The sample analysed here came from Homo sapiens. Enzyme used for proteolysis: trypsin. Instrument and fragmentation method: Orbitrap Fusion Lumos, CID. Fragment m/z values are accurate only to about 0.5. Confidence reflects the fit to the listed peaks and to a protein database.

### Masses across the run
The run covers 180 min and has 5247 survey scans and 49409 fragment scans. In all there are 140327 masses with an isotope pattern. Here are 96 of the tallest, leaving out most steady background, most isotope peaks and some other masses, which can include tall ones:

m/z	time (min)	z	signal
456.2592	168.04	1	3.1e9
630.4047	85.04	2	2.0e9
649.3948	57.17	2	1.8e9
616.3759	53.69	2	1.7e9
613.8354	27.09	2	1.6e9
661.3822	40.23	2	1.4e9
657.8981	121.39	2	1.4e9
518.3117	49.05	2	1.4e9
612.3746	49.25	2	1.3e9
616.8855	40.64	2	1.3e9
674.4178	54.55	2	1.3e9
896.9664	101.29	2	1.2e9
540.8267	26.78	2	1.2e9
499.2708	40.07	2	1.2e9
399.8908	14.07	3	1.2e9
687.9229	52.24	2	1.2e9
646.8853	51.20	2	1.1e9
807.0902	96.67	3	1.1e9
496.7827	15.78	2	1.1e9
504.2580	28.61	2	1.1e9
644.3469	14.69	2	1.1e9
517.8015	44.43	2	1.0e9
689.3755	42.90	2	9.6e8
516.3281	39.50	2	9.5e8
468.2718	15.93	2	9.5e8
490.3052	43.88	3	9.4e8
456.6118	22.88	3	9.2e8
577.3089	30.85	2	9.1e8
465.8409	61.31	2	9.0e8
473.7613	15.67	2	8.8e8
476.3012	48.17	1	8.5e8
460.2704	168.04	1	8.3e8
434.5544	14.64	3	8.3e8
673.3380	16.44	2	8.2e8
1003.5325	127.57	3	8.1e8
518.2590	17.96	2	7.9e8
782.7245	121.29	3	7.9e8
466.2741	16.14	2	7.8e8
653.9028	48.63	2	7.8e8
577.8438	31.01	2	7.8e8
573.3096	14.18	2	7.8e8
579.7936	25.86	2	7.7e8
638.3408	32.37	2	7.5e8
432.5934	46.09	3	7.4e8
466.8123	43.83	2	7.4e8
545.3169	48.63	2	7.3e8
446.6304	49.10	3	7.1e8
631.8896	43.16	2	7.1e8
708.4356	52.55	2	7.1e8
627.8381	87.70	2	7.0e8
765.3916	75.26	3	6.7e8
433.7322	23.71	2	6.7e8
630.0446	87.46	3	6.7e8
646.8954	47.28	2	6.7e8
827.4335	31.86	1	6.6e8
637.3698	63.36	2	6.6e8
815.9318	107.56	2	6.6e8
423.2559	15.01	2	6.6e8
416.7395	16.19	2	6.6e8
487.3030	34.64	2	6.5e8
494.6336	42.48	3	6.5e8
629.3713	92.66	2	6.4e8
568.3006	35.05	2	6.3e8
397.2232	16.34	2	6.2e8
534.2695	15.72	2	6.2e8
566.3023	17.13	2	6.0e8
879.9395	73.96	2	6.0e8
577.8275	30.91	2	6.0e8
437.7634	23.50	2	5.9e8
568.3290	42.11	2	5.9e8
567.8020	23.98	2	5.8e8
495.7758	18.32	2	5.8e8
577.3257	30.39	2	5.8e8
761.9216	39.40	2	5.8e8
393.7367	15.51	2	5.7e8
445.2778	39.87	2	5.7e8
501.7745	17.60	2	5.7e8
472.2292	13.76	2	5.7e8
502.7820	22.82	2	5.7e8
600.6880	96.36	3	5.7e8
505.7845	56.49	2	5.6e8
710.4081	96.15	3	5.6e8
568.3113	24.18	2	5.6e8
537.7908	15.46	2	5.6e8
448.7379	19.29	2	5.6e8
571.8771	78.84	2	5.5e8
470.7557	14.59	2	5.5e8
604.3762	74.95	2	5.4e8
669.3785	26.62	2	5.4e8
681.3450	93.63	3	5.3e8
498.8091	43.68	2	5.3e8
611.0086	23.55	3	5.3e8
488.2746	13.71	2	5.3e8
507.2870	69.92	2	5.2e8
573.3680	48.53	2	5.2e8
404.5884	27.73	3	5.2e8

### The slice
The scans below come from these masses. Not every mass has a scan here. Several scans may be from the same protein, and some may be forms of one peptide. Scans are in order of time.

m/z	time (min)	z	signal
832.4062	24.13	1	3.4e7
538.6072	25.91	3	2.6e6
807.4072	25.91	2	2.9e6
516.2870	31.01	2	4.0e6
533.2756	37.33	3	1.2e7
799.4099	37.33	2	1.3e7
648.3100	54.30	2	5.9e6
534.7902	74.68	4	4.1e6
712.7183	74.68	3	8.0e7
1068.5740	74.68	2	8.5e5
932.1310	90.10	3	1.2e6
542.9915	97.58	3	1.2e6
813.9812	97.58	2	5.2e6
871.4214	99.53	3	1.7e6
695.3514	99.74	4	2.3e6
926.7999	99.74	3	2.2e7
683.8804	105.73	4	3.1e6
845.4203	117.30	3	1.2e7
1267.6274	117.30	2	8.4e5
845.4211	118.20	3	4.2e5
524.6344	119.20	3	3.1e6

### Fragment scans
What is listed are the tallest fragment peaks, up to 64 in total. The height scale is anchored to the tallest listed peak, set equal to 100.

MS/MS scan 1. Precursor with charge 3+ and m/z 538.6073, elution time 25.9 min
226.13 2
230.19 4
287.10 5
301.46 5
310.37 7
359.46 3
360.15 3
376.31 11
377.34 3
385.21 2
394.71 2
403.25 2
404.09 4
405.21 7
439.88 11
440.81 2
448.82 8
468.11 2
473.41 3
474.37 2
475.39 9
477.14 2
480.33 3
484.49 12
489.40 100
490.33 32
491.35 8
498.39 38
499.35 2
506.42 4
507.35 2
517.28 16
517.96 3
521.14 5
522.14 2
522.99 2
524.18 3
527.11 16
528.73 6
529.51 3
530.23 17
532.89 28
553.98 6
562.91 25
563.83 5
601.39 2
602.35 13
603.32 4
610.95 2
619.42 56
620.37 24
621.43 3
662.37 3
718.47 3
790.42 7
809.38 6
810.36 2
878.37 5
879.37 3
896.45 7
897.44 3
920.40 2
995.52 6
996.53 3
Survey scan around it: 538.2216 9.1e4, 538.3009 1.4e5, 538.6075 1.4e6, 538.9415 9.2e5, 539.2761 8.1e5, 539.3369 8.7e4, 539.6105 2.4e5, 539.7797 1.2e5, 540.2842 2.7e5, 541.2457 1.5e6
Peptide matches: {"(+229.16)-SSEEM(+15.99)SVENK(+229.16)": "near certain, 99%"}
Protein: Serine/threonine-protein phosphatase 4 regulatory subunit 1 (PPP4R1, Q8TF05)
Explained peaks:
226.13 2 unassigned
230.19 4 unassigned
287.10 5 unassigned
301.46 5 unassigned
310.37 7 unassigned
359.46 3 unassigned
360.15 3 unassigned
376.31 11 y1
377.34 3 y1 iso1
385.21 2 unassigned
394.71 2 unassigned
403.25 2 unassigned
404.09 4 unassigned
405.21 7 b5^2
439.88 11 b6-H2O^2
440.81 2 unassigned
448.82 8 b6^2
468.11 2 unassigned
473.41 3 unassigned
474.37 2 unassigned
475.39 9 unassigned
477.14 2 unassigned
480.33 3 unassigned
484.49 12 unassigned
489.40 100 b7-H2O^2
490.33 32 y2
491.35 8 y2 iso1
498.39 38 b7^2
499.35 2 unassigned
506.42 4 unassigned
507.35 2 unassigned
517.28 16 unassigned
517.96 3 unassigned
521.14 5 unassigned
522.14 2 unassigned
522.99 2 unassigned
524.18 3 unassigned
527.11 16 unassigned
528.73 6 unassigned
529.51 3 unassigned
530.23 17 unassigned
532.89 28 unassigned
553.98 6 unassigned
562.91 25 b8^2
563.83 5 unassigned
601.39 2 y3-H2O
602.35 13 y3-NH3
603.32 4 y3-NH3 iso1
610.95 2 unassigned
619.42 56 y3
620.37 24 y3 iso1
621.43 3 unassigned
662.37 3 b4
718.47 3 y4
790.42 7 unassigned
809.38 6 b5
810.36 2 b5 iso1
878.37 5 b6-H2O
879.37 3 b6-H2O iso1
896.45 7 b6
897.44 3 b6 iso1
920.40 2 unassigned
995.52 6 b7
996.53 3 b7 iso1

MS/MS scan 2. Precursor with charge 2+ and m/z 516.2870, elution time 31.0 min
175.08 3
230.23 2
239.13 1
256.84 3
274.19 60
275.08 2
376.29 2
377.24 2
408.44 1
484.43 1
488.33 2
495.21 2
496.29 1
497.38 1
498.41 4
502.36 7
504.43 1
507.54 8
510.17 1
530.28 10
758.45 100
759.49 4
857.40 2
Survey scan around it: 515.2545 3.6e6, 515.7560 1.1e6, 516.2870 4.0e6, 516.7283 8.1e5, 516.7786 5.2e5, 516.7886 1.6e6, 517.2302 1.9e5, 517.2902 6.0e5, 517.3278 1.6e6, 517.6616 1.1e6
Peptide matches: {"(+229.16)-ANDLDVR": "very likely, 95%"}
Protein: Transcription factor EB (TFEB, P19484)
Explained peaks:
175.08 3 y1
230.23 2 unassigned
239.13 1 unassigned
256.84 3 unassigned
274.19 60 y2
275.08 2 unassigned
376.29 2 unassigned
377.24 2 unassigned
408.44 1 unassigned
484.43 1 unassigned
488.33 2 unassigned
495.21 2 unassigned
496.29 1 unassigned
497.38 1 unassigned
498.41 4 unassigned
502.36 7 unassigned
504.43 1 unassigned
507.54 8 unassigned
510.17 1 unassigned
530.28 10 b3
758.45 100 b5
759.49 4 b5 iso1
857.40 2 b6

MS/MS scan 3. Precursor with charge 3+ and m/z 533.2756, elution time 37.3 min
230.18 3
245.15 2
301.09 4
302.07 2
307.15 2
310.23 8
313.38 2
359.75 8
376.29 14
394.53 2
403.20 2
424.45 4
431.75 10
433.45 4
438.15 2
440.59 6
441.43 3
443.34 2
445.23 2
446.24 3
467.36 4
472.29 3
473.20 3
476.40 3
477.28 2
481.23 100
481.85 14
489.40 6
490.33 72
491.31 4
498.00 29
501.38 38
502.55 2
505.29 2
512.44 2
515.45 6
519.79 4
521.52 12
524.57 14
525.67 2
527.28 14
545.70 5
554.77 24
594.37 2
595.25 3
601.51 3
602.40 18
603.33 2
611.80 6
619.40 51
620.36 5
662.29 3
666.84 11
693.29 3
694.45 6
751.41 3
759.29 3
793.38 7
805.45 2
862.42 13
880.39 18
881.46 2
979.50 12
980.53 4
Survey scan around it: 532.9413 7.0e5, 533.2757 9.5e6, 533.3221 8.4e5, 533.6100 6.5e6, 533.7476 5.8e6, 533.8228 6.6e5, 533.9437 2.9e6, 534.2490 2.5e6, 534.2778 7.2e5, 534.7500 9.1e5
Compared with scan 1, this peptide measures about 16.00 Da lighter. Recurring here: that scan's b4, y1, y2 and y3. Moved by the same mass, divided by the ion's charge: that scan's b5 to 793.38, b6 to 880.39, b7 to 979.50, b8^2 to 554.77.
Peptide matches: {"(+229.16)-SSEEMSVENK(+229.16)": "near certain, 99%"}
Protein: Serine/threonine-protein phosphatase 4 regulatory subunit 1 (PPP4R1, Q8TF05)
Explained peaks:
230.18 3 unassigned
245.15 2 unassigned
301.09 4 unassigned
302.07 2 unassigned
307.15 2 unassigned
310.23 8 y3^2
313.38 2 unassigned
359.75 8 y4^2
376.29 14 y1
394.53 2 unassigned
403.20 2 y5^2
424.45 4 unassigned
431.75 10 b6-H2O^2
433.45 4 unassigned
438.15 2 unassigned
440.59 6 unassigned
441.43 3 unassigned
443.34 2 unassigned
445.23 2 unassigned
446.24 3 unassigned
467.36 4 unassigned
472.29 3 y2-H2O
473.20 3 unassigned
476.40 3 unassigned
477.28 2 unassigned
481.23 100 b7-H2O^2
481.85 14 unassigned
489.40 6 unassigned
490.33 72 y2
491.31 4 y2 iso1
498.00 29 unassigned
501.38 38 unassigned
502.55 2 unassigned
505.29 2 unassigned
512.44 2 unassigned
515.45 6 unassigned
519.79 4 unassigned
521.52 12 unassigned
524.57 14 unassigned
525.67 2 unassigned
527.28 14 precursor-H2O^3
545.70 5 unassigned
554.77 24 b8^2
594.37 2 unassigned
595.25 3 unassigned
601.51 3 unassigned
602.40 18 y3-NH3
603.33 2 y3-NH3 iso1
611.80 6 b9^2
619.40 51 y3
620.36 5 y3 iso1
662.29 3 b4
666.84 11 unassigned
693.29 3 unassigned
694.45 6 unassigned
751.41 3 unassigned
759.29 3 unassigned
793.38 7 b5
805.45 2 y5
862.42 13 b6-H2O
880.39 18 b6
881.46 2 b6 iso1
979.50 12 b7
980.53 4 b7 iso1

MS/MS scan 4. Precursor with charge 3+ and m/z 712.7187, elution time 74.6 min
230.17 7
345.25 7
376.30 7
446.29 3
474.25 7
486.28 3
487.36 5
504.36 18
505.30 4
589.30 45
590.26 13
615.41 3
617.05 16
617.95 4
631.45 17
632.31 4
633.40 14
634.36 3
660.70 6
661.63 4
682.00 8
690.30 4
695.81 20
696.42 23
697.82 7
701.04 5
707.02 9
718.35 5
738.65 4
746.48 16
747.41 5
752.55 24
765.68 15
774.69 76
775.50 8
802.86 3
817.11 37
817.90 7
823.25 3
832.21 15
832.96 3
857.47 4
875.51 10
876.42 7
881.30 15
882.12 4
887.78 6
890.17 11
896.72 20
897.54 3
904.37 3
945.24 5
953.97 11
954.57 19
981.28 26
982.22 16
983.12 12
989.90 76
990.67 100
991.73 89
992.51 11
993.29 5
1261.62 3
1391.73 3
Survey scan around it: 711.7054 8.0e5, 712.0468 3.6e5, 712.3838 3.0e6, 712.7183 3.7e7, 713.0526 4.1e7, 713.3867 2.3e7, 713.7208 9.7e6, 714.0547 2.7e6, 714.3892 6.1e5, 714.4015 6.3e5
Peptide matches: {"(+229.16)-DEDEWK(+229.16)ELEQK(+229.16)": "near certain, 99%"}
Protein: Protein CDV3 homolog (CDV3, Q9UKY7)
Explained peaks:
230.17 7 unassigned
345.25 7 b1
376.30 7 y1
446.29 3 a2
474.25 7 b2
486.28 3 y2-H2O
487.36 5 y2-NH3
504.36 18 y2
505.30 4 y2 iso1
589.30 45 b3
590.26 13 b3 iso1
615.41 3 y3-H2O
617.05 16 y6^2
617.95 4 unassigned
631.45 17 b6^2
632.31 4 unassigned
633.40 14 y3
634.36 3 y3 iso1
660.70 6 unassigned
661.63 4 unassigned
682.00 8 unassigned
690.30 4 a4
695.81 20 b7^2
696.42 23 unassigned
697.82 7 unassigned
701.04 5 unassigned
707.02 9 precursor-H2O^3
718.35 5 b4
738.65 4 unassigned
746.48 16 y4
747.41 5 y4 iso1
752.55 24 b8^2
765.68 15 y8-H2O^2
774.69 76 y8^2
775.50 8 unassigned
802.86 3 unassigned
817.11 37 b9^2
817.90 7 unassigned
823.25 3 unassigned
832.21 15 y9^2
832.96 3 unassigned
857.47 4 y5-H2O
875.51 10 y5
876.42 7 y5 iso1
881.30 15 b10^2
882.12 4 unassigned
887.78 6 unassigned
890.17 11 unassigned
896.72 20 y10^2
897.54 3 unassigned
904.37 3 b5
945.24 5 unassigned
953.97 11 unassigned
954.57 19 unassigned
981.28 26 unassigned
982.22 16 unassigned
983.12 12 unassigned
989.90 76 unassigned
990.67 100 unassigned
991.73 89 unassigned
992.51 11 unassigned
993.29 5 unassigned
1261.62 3 b6
1391.73 3 unassigned

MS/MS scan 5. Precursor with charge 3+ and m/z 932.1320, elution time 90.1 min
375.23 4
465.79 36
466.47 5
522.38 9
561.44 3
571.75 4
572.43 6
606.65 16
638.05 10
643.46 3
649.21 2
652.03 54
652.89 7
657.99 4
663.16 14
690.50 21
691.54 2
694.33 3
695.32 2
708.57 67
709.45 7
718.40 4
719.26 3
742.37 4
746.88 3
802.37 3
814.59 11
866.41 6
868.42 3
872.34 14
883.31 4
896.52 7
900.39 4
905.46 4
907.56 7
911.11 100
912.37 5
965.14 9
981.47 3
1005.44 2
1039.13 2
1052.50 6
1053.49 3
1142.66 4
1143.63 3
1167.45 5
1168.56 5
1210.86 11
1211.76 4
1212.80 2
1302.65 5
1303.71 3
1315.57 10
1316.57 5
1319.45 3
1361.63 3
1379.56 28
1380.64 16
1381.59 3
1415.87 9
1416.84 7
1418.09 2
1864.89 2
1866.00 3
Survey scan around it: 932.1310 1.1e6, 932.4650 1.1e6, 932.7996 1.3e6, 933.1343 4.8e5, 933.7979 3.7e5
Peptide matches: {"(+229.16)-MK(+229.16)PDIVC(+57.02)IPDDADM(+15.99)GTADSLR": "near certain, 99%"}
Protein: Translation initiation factor eIF2B subunit gamma (EIF2B3, Q9NR50)
Explained peaks:
375.23 4 y3
465.79 36 b4^2
466.47 5 unassigned
522.38 9 b5^2
561.44 3 y5
571.75 4 unassigned
572.43 6 unassigned
606.65 16 unassigned
638.05 10 unassigned
643.46 3 unassigned
649.21 2 unassigned
652.03 54 b7^2
652.89 7 unassigned
657.99 4 unassigned
663.16 14 unassigned
690.50 21 y13^2 or a2
691.54 2 unassigned
694.33 3 unassigned
695.32 2 unassigned
708.57 67 b8^2
709.45 7 unassigned
718.40 4 b2
719.26 3 unassigned
742.37 4 unassigned
746.88 3 y14^2
802.37 3 unassigned
814.59 11 b10^2
866.41 6 y8
868.42 3 unassigned
872.34 14 b11^2
883.31 4 unassigned
896.52 7 unassigned
900.39 4 unassigned
905.46 4 unassigned
907.56 7 b12^2
911.11 100 unassigned
912.37 5 unassigned
965.14 9 b13^2
981.47 3 y9
1005.44 2 unassigned
1039.13 2 unassigned
1052.50 6 y10
1053.49 3 y10 iso1
1142.66 4 b6
1143.63 3 b6 iso1
1167.45 5 y11
1168.56 5 unassigned
1210.86 11 b18^2
1211.76 4 unassigned
1212.80 2 unassigned
1302.65 5 b7
1303.71 3 b7 iso1
1315.57 10 unassigned
1316.57 5 unassigned
1319.45 3 unassigned
1361.63 3 y13-H2O
1379.56 28 y13
1380.64 16 y13 iso1
1381.59 3 unassigned
1415.87 9 b8
1416.84 7 b8 iso1
1418.09 2 unassigned
1864.89 2 y17
1866.00 3 y17 iso1

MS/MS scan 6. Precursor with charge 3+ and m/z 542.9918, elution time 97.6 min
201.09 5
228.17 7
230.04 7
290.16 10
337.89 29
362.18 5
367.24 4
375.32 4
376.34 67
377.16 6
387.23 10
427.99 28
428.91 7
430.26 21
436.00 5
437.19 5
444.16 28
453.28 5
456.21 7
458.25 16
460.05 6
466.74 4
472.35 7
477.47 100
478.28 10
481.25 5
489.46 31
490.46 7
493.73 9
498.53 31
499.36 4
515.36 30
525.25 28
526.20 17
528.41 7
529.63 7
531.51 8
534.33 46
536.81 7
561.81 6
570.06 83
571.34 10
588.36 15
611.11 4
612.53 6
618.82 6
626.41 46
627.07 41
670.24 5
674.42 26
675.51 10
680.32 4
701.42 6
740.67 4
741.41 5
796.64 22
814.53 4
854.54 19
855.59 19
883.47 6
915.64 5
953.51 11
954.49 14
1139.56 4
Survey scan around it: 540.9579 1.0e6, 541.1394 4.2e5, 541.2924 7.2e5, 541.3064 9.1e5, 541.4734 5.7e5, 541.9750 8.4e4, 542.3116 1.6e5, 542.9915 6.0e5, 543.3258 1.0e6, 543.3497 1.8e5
Peptide matches: {"(+229.16)-FGGSYIVQGLK(+229.16)": "near certain, 99%"}
Protein: Protein timeless homolog (TIMELESS, Q9UNS1)
Explained peaks:
201.09 5 unassigned
228.17 7 unassigned
230.04 7 unassigned
290.16 10 unassigned
337.89 29 y4^2
362.18 5 unassigned
367.24 4 unassigned
375.32 4 unassigned
376.34 67 y1
377.16 6 unassigned
387.23 10 y5^2
427.99 28 b6^2
428.91 7 unassigned
430.26 21 unassigned
436.00 5 unassigned
437.19 5 unassigned
444.16 28 y6^2
453.28 5 unassigned
456.21 7 unassigned
458.25 16 unassigned
460.05 6 unassigned
466.74 4 unassigned
472.35 7 y2-NH3
477.47 100 b7^2
478.28 10 unassigned
481.25 5 unassigned
489.46 31 y2
490.46 7 y2 iso1
493.73 9 unassigned
498.53 31 unassigned
499.36 4 unassigned
515.36 30 unassigned
525.25 28 y7^2
526.20 17 unassigned
528.41 7 y3-H2O
529.63 7 unassigned
531.51 8 unassigned
534.33 46 unassigned
536.81 7 unassigned
561.81 6 unassigned
570.06 83 b9^2
571.34 10 unassigned
588.36 15 y9-H2O^2
611.11 4 unassigned
612.53 6 unassigned
618.82 6 unassigned
626.41 46 unassigned
627.07 41 unassigned
670.24 5 unassigned
674.42 26 y4
675.51 10 y4 iso1
680.32 4 unassigned
701.42 6 unassigned
740.67 4 unassigned
741.41 5 b5
796.64 22 unassigned
814.53 4 unassigned
854.54 19 b6
855.59 19 unassigned
883.47 6 unassigned
915.64 5 unassigned
953.51 11 b7
954.49 14 unassigned
1139.56 4 unassigned

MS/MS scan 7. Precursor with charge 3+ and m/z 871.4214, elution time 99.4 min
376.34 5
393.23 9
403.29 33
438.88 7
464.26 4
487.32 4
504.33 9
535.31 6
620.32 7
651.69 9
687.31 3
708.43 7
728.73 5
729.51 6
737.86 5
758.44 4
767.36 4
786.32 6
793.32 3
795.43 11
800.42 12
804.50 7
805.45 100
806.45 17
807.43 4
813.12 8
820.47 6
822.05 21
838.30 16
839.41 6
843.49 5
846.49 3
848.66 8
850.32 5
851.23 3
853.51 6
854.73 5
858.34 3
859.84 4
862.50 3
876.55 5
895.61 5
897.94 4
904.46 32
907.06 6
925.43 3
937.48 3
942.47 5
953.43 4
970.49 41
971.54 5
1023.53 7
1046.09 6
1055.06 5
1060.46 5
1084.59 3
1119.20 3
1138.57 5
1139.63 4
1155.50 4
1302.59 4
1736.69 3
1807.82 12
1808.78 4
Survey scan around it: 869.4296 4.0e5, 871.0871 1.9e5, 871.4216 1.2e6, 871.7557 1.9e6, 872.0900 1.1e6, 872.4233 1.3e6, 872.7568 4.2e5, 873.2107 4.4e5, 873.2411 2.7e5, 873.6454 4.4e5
Peptide matches: {"(+229.16)-YAAC(+47.98)NAVGQM(+15.99)ATDFAPGFQK(+229.16)": "very likely, 85%", "other": "long shot, 15%"}
Protein: Importin-5 (IPO5, O00410)
Explained peaks:
376.34 5 y1
393.23 9 b1
403.29 33 y5^2
438.88 7 y6^2
464.26 4 b2
487.32 4 y2-NH3
504.33 9 y2
535.31 6 b3
620.32 7 y9^2
651.69 9 b10^2
687.31 3 b11^2
708.43 7 y4
728.73 5 unassigned
729.51 6 unassigned
737.86 5 b12^2
758.44 4 unassigned
767.36 4 unassigned
786.32 6 b13-H2O^2
793.32 3 y12^2
795.43 11 b13^2
800.42 12 b5
804.50 7 unassigned
805.45 100 y5
806.45 17 y5 iso1
807.43 4 unassigned
813.12 8 y13-H2O^2
820.47 6 unassigned
822.05 21 y13^2
838.30 16 unassigned
839.41 6 unassigned
843.49 5 unassigned
846.49 3 unassigned
848.66 8 unassigned
850.32 5 unassigned
851.23 3 unassigned
853.51 6 unassigned
854.73 5 unassigned
858.34 3 unassigned
859.84 4 b14-H2O^2
862.50 3 y14-H2O^2
876.55 5 y6
895.61 5 unassigned
897.94 4 y15-H2O^2
904.46 32 b15^2
907.06 6 y15^2
925.43 3 unassigned
937.48 3 unassigned
942.47 5 a7
953.43 4 unassigned
970.49 41 b7
971.54 5 b7 iso1
1023.53 7 y7
1046.09 6 b18-H2O^2
1055.06 5 b18^2
1060.46 5 unassigned
1084.59 3 unassigned
1119.20 3 b19^2
1138.57 5 y8
1139.63 4 y8 iso1
1155.50 4 b9
1302.59 4 b10
1736.69 3 b14
1807.82 12 b15
1808.78 4 b15 iso1

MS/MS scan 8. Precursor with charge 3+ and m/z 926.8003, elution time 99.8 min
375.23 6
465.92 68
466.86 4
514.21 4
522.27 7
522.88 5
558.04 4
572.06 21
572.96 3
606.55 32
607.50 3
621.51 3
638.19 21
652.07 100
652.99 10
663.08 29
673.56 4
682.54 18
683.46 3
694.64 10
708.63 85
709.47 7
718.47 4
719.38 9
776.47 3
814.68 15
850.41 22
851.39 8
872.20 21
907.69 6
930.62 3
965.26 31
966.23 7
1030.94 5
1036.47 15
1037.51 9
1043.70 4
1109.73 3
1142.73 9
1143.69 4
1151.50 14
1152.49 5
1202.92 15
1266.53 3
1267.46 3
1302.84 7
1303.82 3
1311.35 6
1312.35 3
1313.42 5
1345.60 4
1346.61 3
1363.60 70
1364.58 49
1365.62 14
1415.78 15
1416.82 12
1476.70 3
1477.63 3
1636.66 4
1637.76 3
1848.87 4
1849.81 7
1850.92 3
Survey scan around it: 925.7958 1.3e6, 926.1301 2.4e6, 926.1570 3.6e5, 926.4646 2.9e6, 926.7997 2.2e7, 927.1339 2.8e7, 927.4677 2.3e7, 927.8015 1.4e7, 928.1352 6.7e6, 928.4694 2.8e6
Relative to scan 5, this peptide measures about 16.00 Da lighter. Recurring here: that scan's b7^2, b8, b8^2, b10^2, b11^2, b12^2, b13^2 and y3. Moved by the same mass, divided by the ion's charge: that scan's b18^2 to 1202.92, y8 to 850.41, y10 to 1036.47, y11 to 1151.50, y13 to 1363.60.
Peptide matches: {"(+229.16)-MK(+229.16)PDIVC(+57.02)IPDDADMGTADSLR": "near certain, 99%"}
Protein: Translation initiation factor eIF2B subunit gamma (EIF2B3, Q9NR50)
Explained peaks:
375.23 6 y3
465.92 68 b4^2
466.86 4 unassigned
514.21 4 unassigned
522.27 7 b5^2
522.88 5 unassigned
558.04 4 unassigned
572.06 21 b6^2
572.96 3 unassigned
606.55 32 unassigned
607.50 3 unassigned
621.51 3 unassigned
638.19 21 unassigned
652.07 100 b7^2
652.99 10 unassigned
663.08 29 unassigned
673.56 4 unassigned
682.54 18 y13^2
683.46 3 unassigned
694.64 10 unassigned
708.63 85 b8^2
709.47 7 unassigned
718.47 4 b2
719.38 9 y7
776.47 3 unassigned
814.68 15 b10^2
850.41 22 y8
851.39 8 y8 iso1
872.20 21 b11^2
907.69 6 b12^2
930.62 3 b4
965.26 31 b13^2
966.23 7 unassigned
1030.94 5 y19^2
1036.47 15 y10
1037.51 9 y10 iso1
1043.70 4 b5
1109.73 3 b16^2
1142.73 9 b6
1143.69 4 b6 iso1
1151.50 14 y11
1152.49 5 y11 iso1
1202.92 15 b18^2
1266.53 3 y12
1267.46 3 y12 iso1
1302.84 7 unassigned
1303.82 3 unassigned
1311.35 6 unassigned
1312.35 3 unassigned
1313.42 5 unassigned
1345.60 4 y13-H2O
1346.61 3 y13-H2O iso1
1363.60 70 y13
1364.58 49 y13 iso1
1365.62 14 unassigned
1415.78 15 b8
1416.82 12 b8 iso1
1476.70 3 y14
1477.63 3 unassigned
1636.66 4 y15
1637.76 3 y15 iso1
1848.87 4 y17
1849.81 7 unassigned
1850.92 3 unassigned

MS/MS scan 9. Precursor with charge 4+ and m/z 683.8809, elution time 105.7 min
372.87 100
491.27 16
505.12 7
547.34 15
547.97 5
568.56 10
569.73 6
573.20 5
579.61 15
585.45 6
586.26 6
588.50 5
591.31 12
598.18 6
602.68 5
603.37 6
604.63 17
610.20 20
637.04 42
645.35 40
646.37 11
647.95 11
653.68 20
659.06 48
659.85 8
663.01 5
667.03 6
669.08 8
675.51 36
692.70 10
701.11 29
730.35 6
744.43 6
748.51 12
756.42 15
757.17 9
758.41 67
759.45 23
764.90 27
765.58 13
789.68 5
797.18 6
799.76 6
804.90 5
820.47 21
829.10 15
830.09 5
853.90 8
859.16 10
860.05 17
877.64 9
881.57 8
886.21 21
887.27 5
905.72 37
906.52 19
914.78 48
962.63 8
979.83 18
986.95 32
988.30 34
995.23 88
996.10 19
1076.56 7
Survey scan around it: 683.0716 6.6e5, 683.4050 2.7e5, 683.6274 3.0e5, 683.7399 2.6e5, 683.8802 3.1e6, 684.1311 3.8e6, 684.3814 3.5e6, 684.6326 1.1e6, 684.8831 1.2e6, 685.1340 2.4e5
Peptide matches: {"(+229.16)-NFPGIFGNQQQHYLDVIK(+229.16)R": "near certain, 99%"}
Protein: Importin-5 (IPO5, O00410)
Explained peaks:
372.87 100 y4^2
491.27 16 b2
505.12 7 unassigned
547.34 15 unassigned
547.97 5 unassigned
568.56 10 y7^2
569.73 6 unassigned
573.20 5 unassigned
579.61 15 unassigned
585.45 6 unassigned
586.26 6 unassigned
588.50 5 b3
591.31 12 y12^3
598.18 6 unassigned
602.68 5 unassigned
603.37 6 unassigned
604.63 17 unassigned
610.20 20 y13^3
637.04 42 y8^2
645.35 40 b4 or y3
646.37 11 unassigned
647.95 11 unassigned
653.68 20 unassigned
659.06 48 y14^3
659.85 8 unassigned
663.01 5 unassigned
667.03 6 b10^2
669.08 8 unassigned
675.51 36 unassigned
692.70 10 unassigned
701.11 29 y9^2
730.35 6 unassigned
744.43 6 y4
748.51 12 unassigned
756.42 15 unassigned
757.17 9 unassigned
758.41 67 b5
759.45 23 b5 iso1
764.90 27 y10^2
765.58 13 unassigned
789.68 5 unassigned
797.18 6 unassigned
799.76 6 unassigned
804.90 5 unassigned
820.47 21 unassigned
829.10 15 y11^2
830.09 5 unassigned
853.90 8 unassigned
859.16 10 unassigned
860.05 17 unassigned
877.64 9 unassigned
881.57 8 unassigned
886.21 21 y12^2
887.27 5 unassigned
905.72 37 b6 or y13-H2O^2
906.52 19 unassigned
914.78 48 y13^2
962.63 8 b7
979.83 18 unassigned
986.95 32 unassigned
988.30 34 y14^2
995.23 88 b15^2
996.10 19 unassigned
1076.56 7 b8

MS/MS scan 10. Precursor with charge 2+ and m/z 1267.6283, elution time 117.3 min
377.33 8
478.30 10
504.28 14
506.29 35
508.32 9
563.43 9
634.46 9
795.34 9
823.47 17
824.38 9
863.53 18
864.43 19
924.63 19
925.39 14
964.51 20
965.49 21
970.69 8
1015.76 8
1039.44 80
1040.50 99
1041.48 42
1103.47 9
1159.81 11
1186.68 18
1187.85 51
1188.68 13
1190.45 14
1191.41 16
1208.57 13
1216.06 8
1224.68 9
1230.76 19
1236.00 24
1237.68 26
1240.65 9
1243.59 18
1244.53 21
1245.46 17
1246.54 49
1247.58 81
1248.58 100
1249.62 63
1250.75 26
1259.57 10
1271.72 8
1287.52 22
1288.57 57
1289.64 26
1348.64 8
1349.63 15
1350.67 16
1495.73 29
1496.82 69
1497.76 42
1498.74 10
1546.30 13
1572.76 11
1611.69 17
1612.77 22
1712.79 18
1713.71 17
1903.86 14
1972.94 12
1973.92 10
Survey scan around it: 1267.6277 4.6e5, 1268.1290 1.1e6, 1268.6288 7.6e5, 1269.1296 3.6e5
Peptide matches: {"(+229.16)-FEGPYTDFTPWTTEEQK(+229.16)": "near certain, 99%"}
Protein: DnaJ homolog subfamily C member 2 (DNAJC2, Q99543)
Explained peaks:
377.33 8 b1
478.30 10 a2
504.28 14 y2
506.29 35 b2
508.32 9 unassigned
563.43 9 unassigned
634.46 9 unassigned
795.34 9 a5
823.47 17 b5
824.38 9 b5 iso1
863.53 18 y5
864.43 19 unassigned
924.63 19 unassigned
925.39 14 unassigned
964.51 20 y6
965.49 21 unassigned
970.69 8 unassigned
1015.76 8 unassigned
1039.44 80 b7
1040.50 99 unassigned
1041.48 42 unassigned
1103.47 9 unassigned
1159.81 11 unassigned
1186.68 18 b8
1187.85 51 unassigned
1188.68 13 unassigned
1190.45 14 unassigned
1191.41 16 unassigned
1208.57 13 unassigned
1216.06 8 unassigned
1224.68 9 unassigned
1230.76 19 unassigned
1236.00 24 unassigned
1237.68 26 unassigned
1240.65 9 unassigned
1243.59 18 unassigned
1244.53 21 unassigned
1245.46 17 unassigned
1246.54 49 unassigned
1247.58 81 y8
1248.58 100 unassigned
1249.62 63 unassigned
1250.75 26 unassigned
1259.57 10 unassigned
1271.72 8 unassigned
1287.52 22 b9
1288.57 57 unassigned
1289.64 26 unassigned
1348.64 8 y9
1349.63 15 unassigned
1350.67 16 unassigned
1495.73 29 y10
1496.82 69 unassigned
1497.76 42 unassigned
1498.74 10 unassigned
1546.30 13 unassigned
1572.76 11 unassigned
1611.69 17 unassigned
1612.77 22 unassigned
1712.79 18 unassigned
1713.71 17 unassigned
1903.86 14 unassigned
1972.94 12 unassigned
1973.92 10 unassigned

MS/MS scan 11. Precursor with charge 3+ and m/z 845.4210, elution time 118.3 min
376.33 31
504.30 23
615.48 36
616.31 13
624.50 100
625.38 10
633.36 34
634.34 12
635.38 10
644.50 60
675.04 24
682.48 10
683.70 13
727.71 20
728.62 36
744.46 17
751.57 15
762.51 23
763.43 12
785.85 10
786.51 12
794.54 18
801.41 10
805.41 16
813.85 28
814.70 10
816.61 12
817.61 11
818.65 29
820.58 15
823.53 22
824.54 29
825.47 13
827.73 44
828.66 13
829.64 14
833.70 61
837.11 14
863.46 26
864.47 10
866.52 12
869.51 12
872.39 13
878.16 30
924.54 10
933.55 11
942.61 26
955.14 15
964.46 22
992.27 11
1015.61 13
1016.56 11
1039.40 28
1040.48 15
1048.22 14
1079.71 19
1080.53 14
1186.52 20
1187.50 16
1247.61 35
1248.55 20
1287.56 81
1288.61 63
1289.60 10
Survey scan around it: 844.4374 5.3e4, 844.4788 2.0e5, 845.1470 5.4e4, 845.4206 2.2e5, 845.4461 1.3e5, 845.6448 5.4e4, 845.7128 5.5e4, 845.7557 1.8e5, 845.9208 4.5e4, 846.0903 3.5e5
The same neutral mass as scan 10, in a different charge state. The peaks in common include scan 10's b5, b7, b8, b9, y2, y5, y6 and y8.
Peptide matches: {"(+229.16)-FEGPYTDFTPWTTEEQK(+229.16)": "near certain, 99%"}
Protein: DnaJ homolog subfamily C member 2 (DNAJC2, Q99543)
Explained peaks:
376.33 31 y1
504.30 23 y2
615.48 36 unassigned
616.31 13 unassigned
624.50 100 y8^2
625.38 10 unassigned
633.36 34 y3
634.34 12 y3 iso1
635.38 10 unassigned
644.50 60 b9^2
675.04 24 y9^2
682.48 10 unassigned
683.70 13 unassigned
727.71 20 unassigned
728.62 36 unassigned
744.46 17 unassigned
751.57 15 unassigned
762.51 23 y4
763.43 12 y4 iso1
785.85 10 b11^2
786.51 12 unassigned
794.54 18 unassigned
801.41 10 unassigned
805.41 16 b5-H2O
813.85 28 unassigned
814.70 10 unassigned
816.61 12 unassigned
817.61 11 unassigned
818.65 29 unassigned
820.58 15 unassigned
823.53 22 b5
824.54 29 unassigned
825.47 13 unassigned
827.73 44 unassigned
828.66 13 unassigned
829.64 14 unassigned
833.70 61 unassigned
837.11 14 unassigned
863.46 26 y5
864.47 10 y5 iso1
866.52 12 unassigned
869.51 12 unassigned
872.39 13 unassigned
878.16 30 b13-H2O^2
924.54 10 b6
933.55 11 unassigned
942.61 26 b14-H2O^2
955.14 15 unassigned
964.46 22 y6
992.27 11 unassigned
1015.61 13 unassigned
1016.56 11 unassigned
1039.40 28 b7
1040.48 15 b7 iso1
1048.22 14 unassigned
1079.71 19 y16^2
1080.53 14 unassigned
1186.52 20 b8
1187.50 16 b8 iso1
1247.61 35 y8
1248.55 20 y8 iso1
1287.56 81 b9
1288.61 63 b9 iso1
1289.60 10 unassigned

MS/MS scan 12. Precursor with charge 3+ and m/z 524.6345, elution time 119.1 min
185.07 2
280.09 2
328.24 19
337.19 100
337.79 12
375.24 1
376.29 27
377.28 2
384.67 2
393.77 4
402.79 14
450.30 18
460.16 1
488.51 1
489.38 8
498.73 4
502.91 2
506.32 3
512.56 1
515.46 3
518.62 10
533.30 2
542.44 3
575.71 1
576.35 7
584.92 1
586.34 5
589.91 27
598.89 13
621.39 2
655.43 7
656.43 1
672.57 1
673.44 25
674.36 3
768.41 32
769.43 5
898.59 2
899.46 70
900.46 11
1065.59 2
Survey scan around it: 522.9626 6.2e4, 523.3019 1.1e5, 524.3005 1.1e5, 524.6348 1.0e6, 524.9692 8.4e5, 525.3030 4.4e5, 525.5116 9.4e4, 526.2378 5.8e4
Peptide matches: {"(+229.16)-YDLFMPSLK(+229.16)": "toss-up, 60%", "(+229.16)-YDIFMPSLK(+229.16)": "long shot, 35%"}
Mass alone cannot separate the I and L versions.
Protein: Importin-5 (IPO5, O00410) (or a close relative)
Explained peaks, assuming the first:
185.07 2 unassigned
280.09 2 unassigned
328.24 19 y4-H2O^2
337.19 100 y4^2
337.79 12 unassigned
375.24 1 unassigned
376.29 27 y1
377.28 2 y1 iso1
384.67 2 unassigned
393.77 4 y5-H2O^2
402.79 14 y5^2
450.30 18 b5^2
460.16 1 unassigned
488.51 1 unassigned
489.38 8 y2
498.73 4 b6^2
502.91 2 unassigned
506.32 3 unassigned
512.56 1 unassigned
515.46 3 unassigned
518.62 10 precursor-H2O^3
533.30 2 unassigned
542.44 3 b7^2
575.71 1 unassigned
576.35 7 y3
584.92 1 unassigned
586.34 5 unassigned
589.91 27 b8-H2O^2
598.89 13 b8^2
621.39 2 b3
655.43 7 y4-H2O
656.43 1 y4-H2O iso1
672.57 1 unassigned
673.44 25 y4
674.36 3 y4 iso1
768.41 32 b4
769.43 5 b4 iso1
898.59 2 unassigned
899.46 70 b5
900.46 11 b5 iso1
1065.59 2 unassigned

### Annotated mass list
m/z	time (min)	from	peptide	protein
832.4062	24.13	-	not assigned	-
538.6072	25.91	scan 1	(+229.16)-SSEEM(+15.99)SVENK(+229.16)	PPP4R1
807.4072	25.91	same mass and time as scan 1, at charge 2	(+229.16)-SSEEM(+15.99)SVENK(+229.16)	PPP4R1
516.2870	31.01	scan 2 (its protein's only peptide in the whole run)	(+229.16)-ANDLDVR	TFEB (rests on one peptide)
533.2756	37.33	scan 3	(+229.16)-SSEEMSVENK(+229.16)	PPP4R1
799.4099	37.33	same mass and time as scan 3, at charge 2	(+229.16)-SSEEMSVENK(+229.16)	PPP4R1
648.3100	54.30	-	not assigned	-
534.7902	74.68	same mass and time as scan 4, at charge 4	(+229.16)-DEDEWK(+229.16)ELEQK(+229.16)	CDV3
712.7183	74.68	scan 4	(+229.16)-DEDEWK(+229.16)ELEQK(+229.16)	CDV3
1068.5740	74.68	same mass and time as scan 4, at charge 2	(+229.16)-DEDEWK(+229.16)ELEQK(+229.16)	CDV3
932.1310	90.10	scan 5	(+229.16)-MK(+229.16)PDIVC(+57.02)IPDDADM(+15.99)GTADSLR	EIF2B3
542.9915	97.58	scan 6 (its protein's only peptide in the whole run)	(+229.16)-FGGSYIVQGLK(+229.16)	TIMELESS (rests on one peptide)
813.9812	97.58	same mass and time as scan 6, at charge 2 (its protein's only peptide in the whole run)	(+229.16)-FGGSYIVQGLK(+229.16)	TIMELESS (rests on one peptide)
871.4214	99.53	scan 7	(+229.16)-YAAC(+47.98)NAVGQM(+15.99)ATDFAPGFQK(+229.16)	IPO5
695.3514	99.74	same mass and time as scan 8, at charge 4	(+229.16)-MK(+229.16)PDIVC(+57.02)IPDDADMGTADSLR	EIF2B3
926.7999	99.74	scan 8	(+229.16)-MK(+229.16)PDIVC(+57.02)IPDDADMGTADSLR	EIF2B3
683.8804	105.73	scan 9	(+229.16)-NFPGIFGNQQQHYLDVIK(+229.16)R	IPO5
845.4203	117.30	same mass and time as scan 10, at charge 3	(+229.16)-FEGPYTDFTPWTTEEQK(+229.16)	DNAJC2
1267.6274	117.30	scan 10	(+229.16)-FEGPYTDFTPWTTEEQK(+229.16)	DNAJC2
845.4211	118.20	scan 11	(+229.16)-FEGPYTDFTPWTTEEQK(+229.16)	DNAJC2
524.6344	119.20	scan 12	(+229.16)-YDLFMPSLK(+229.16) (I or L uncertain)	IPO5 (or a close relative)

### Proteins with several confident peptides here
- Scans 7, 9 and 12: 3 peptides of Importin-5 (IPO5, O00410). These scans cover residues 157-175, 417-436 and 531-539 of its 1097 residues. 1 of the peptides could also come from a close relative.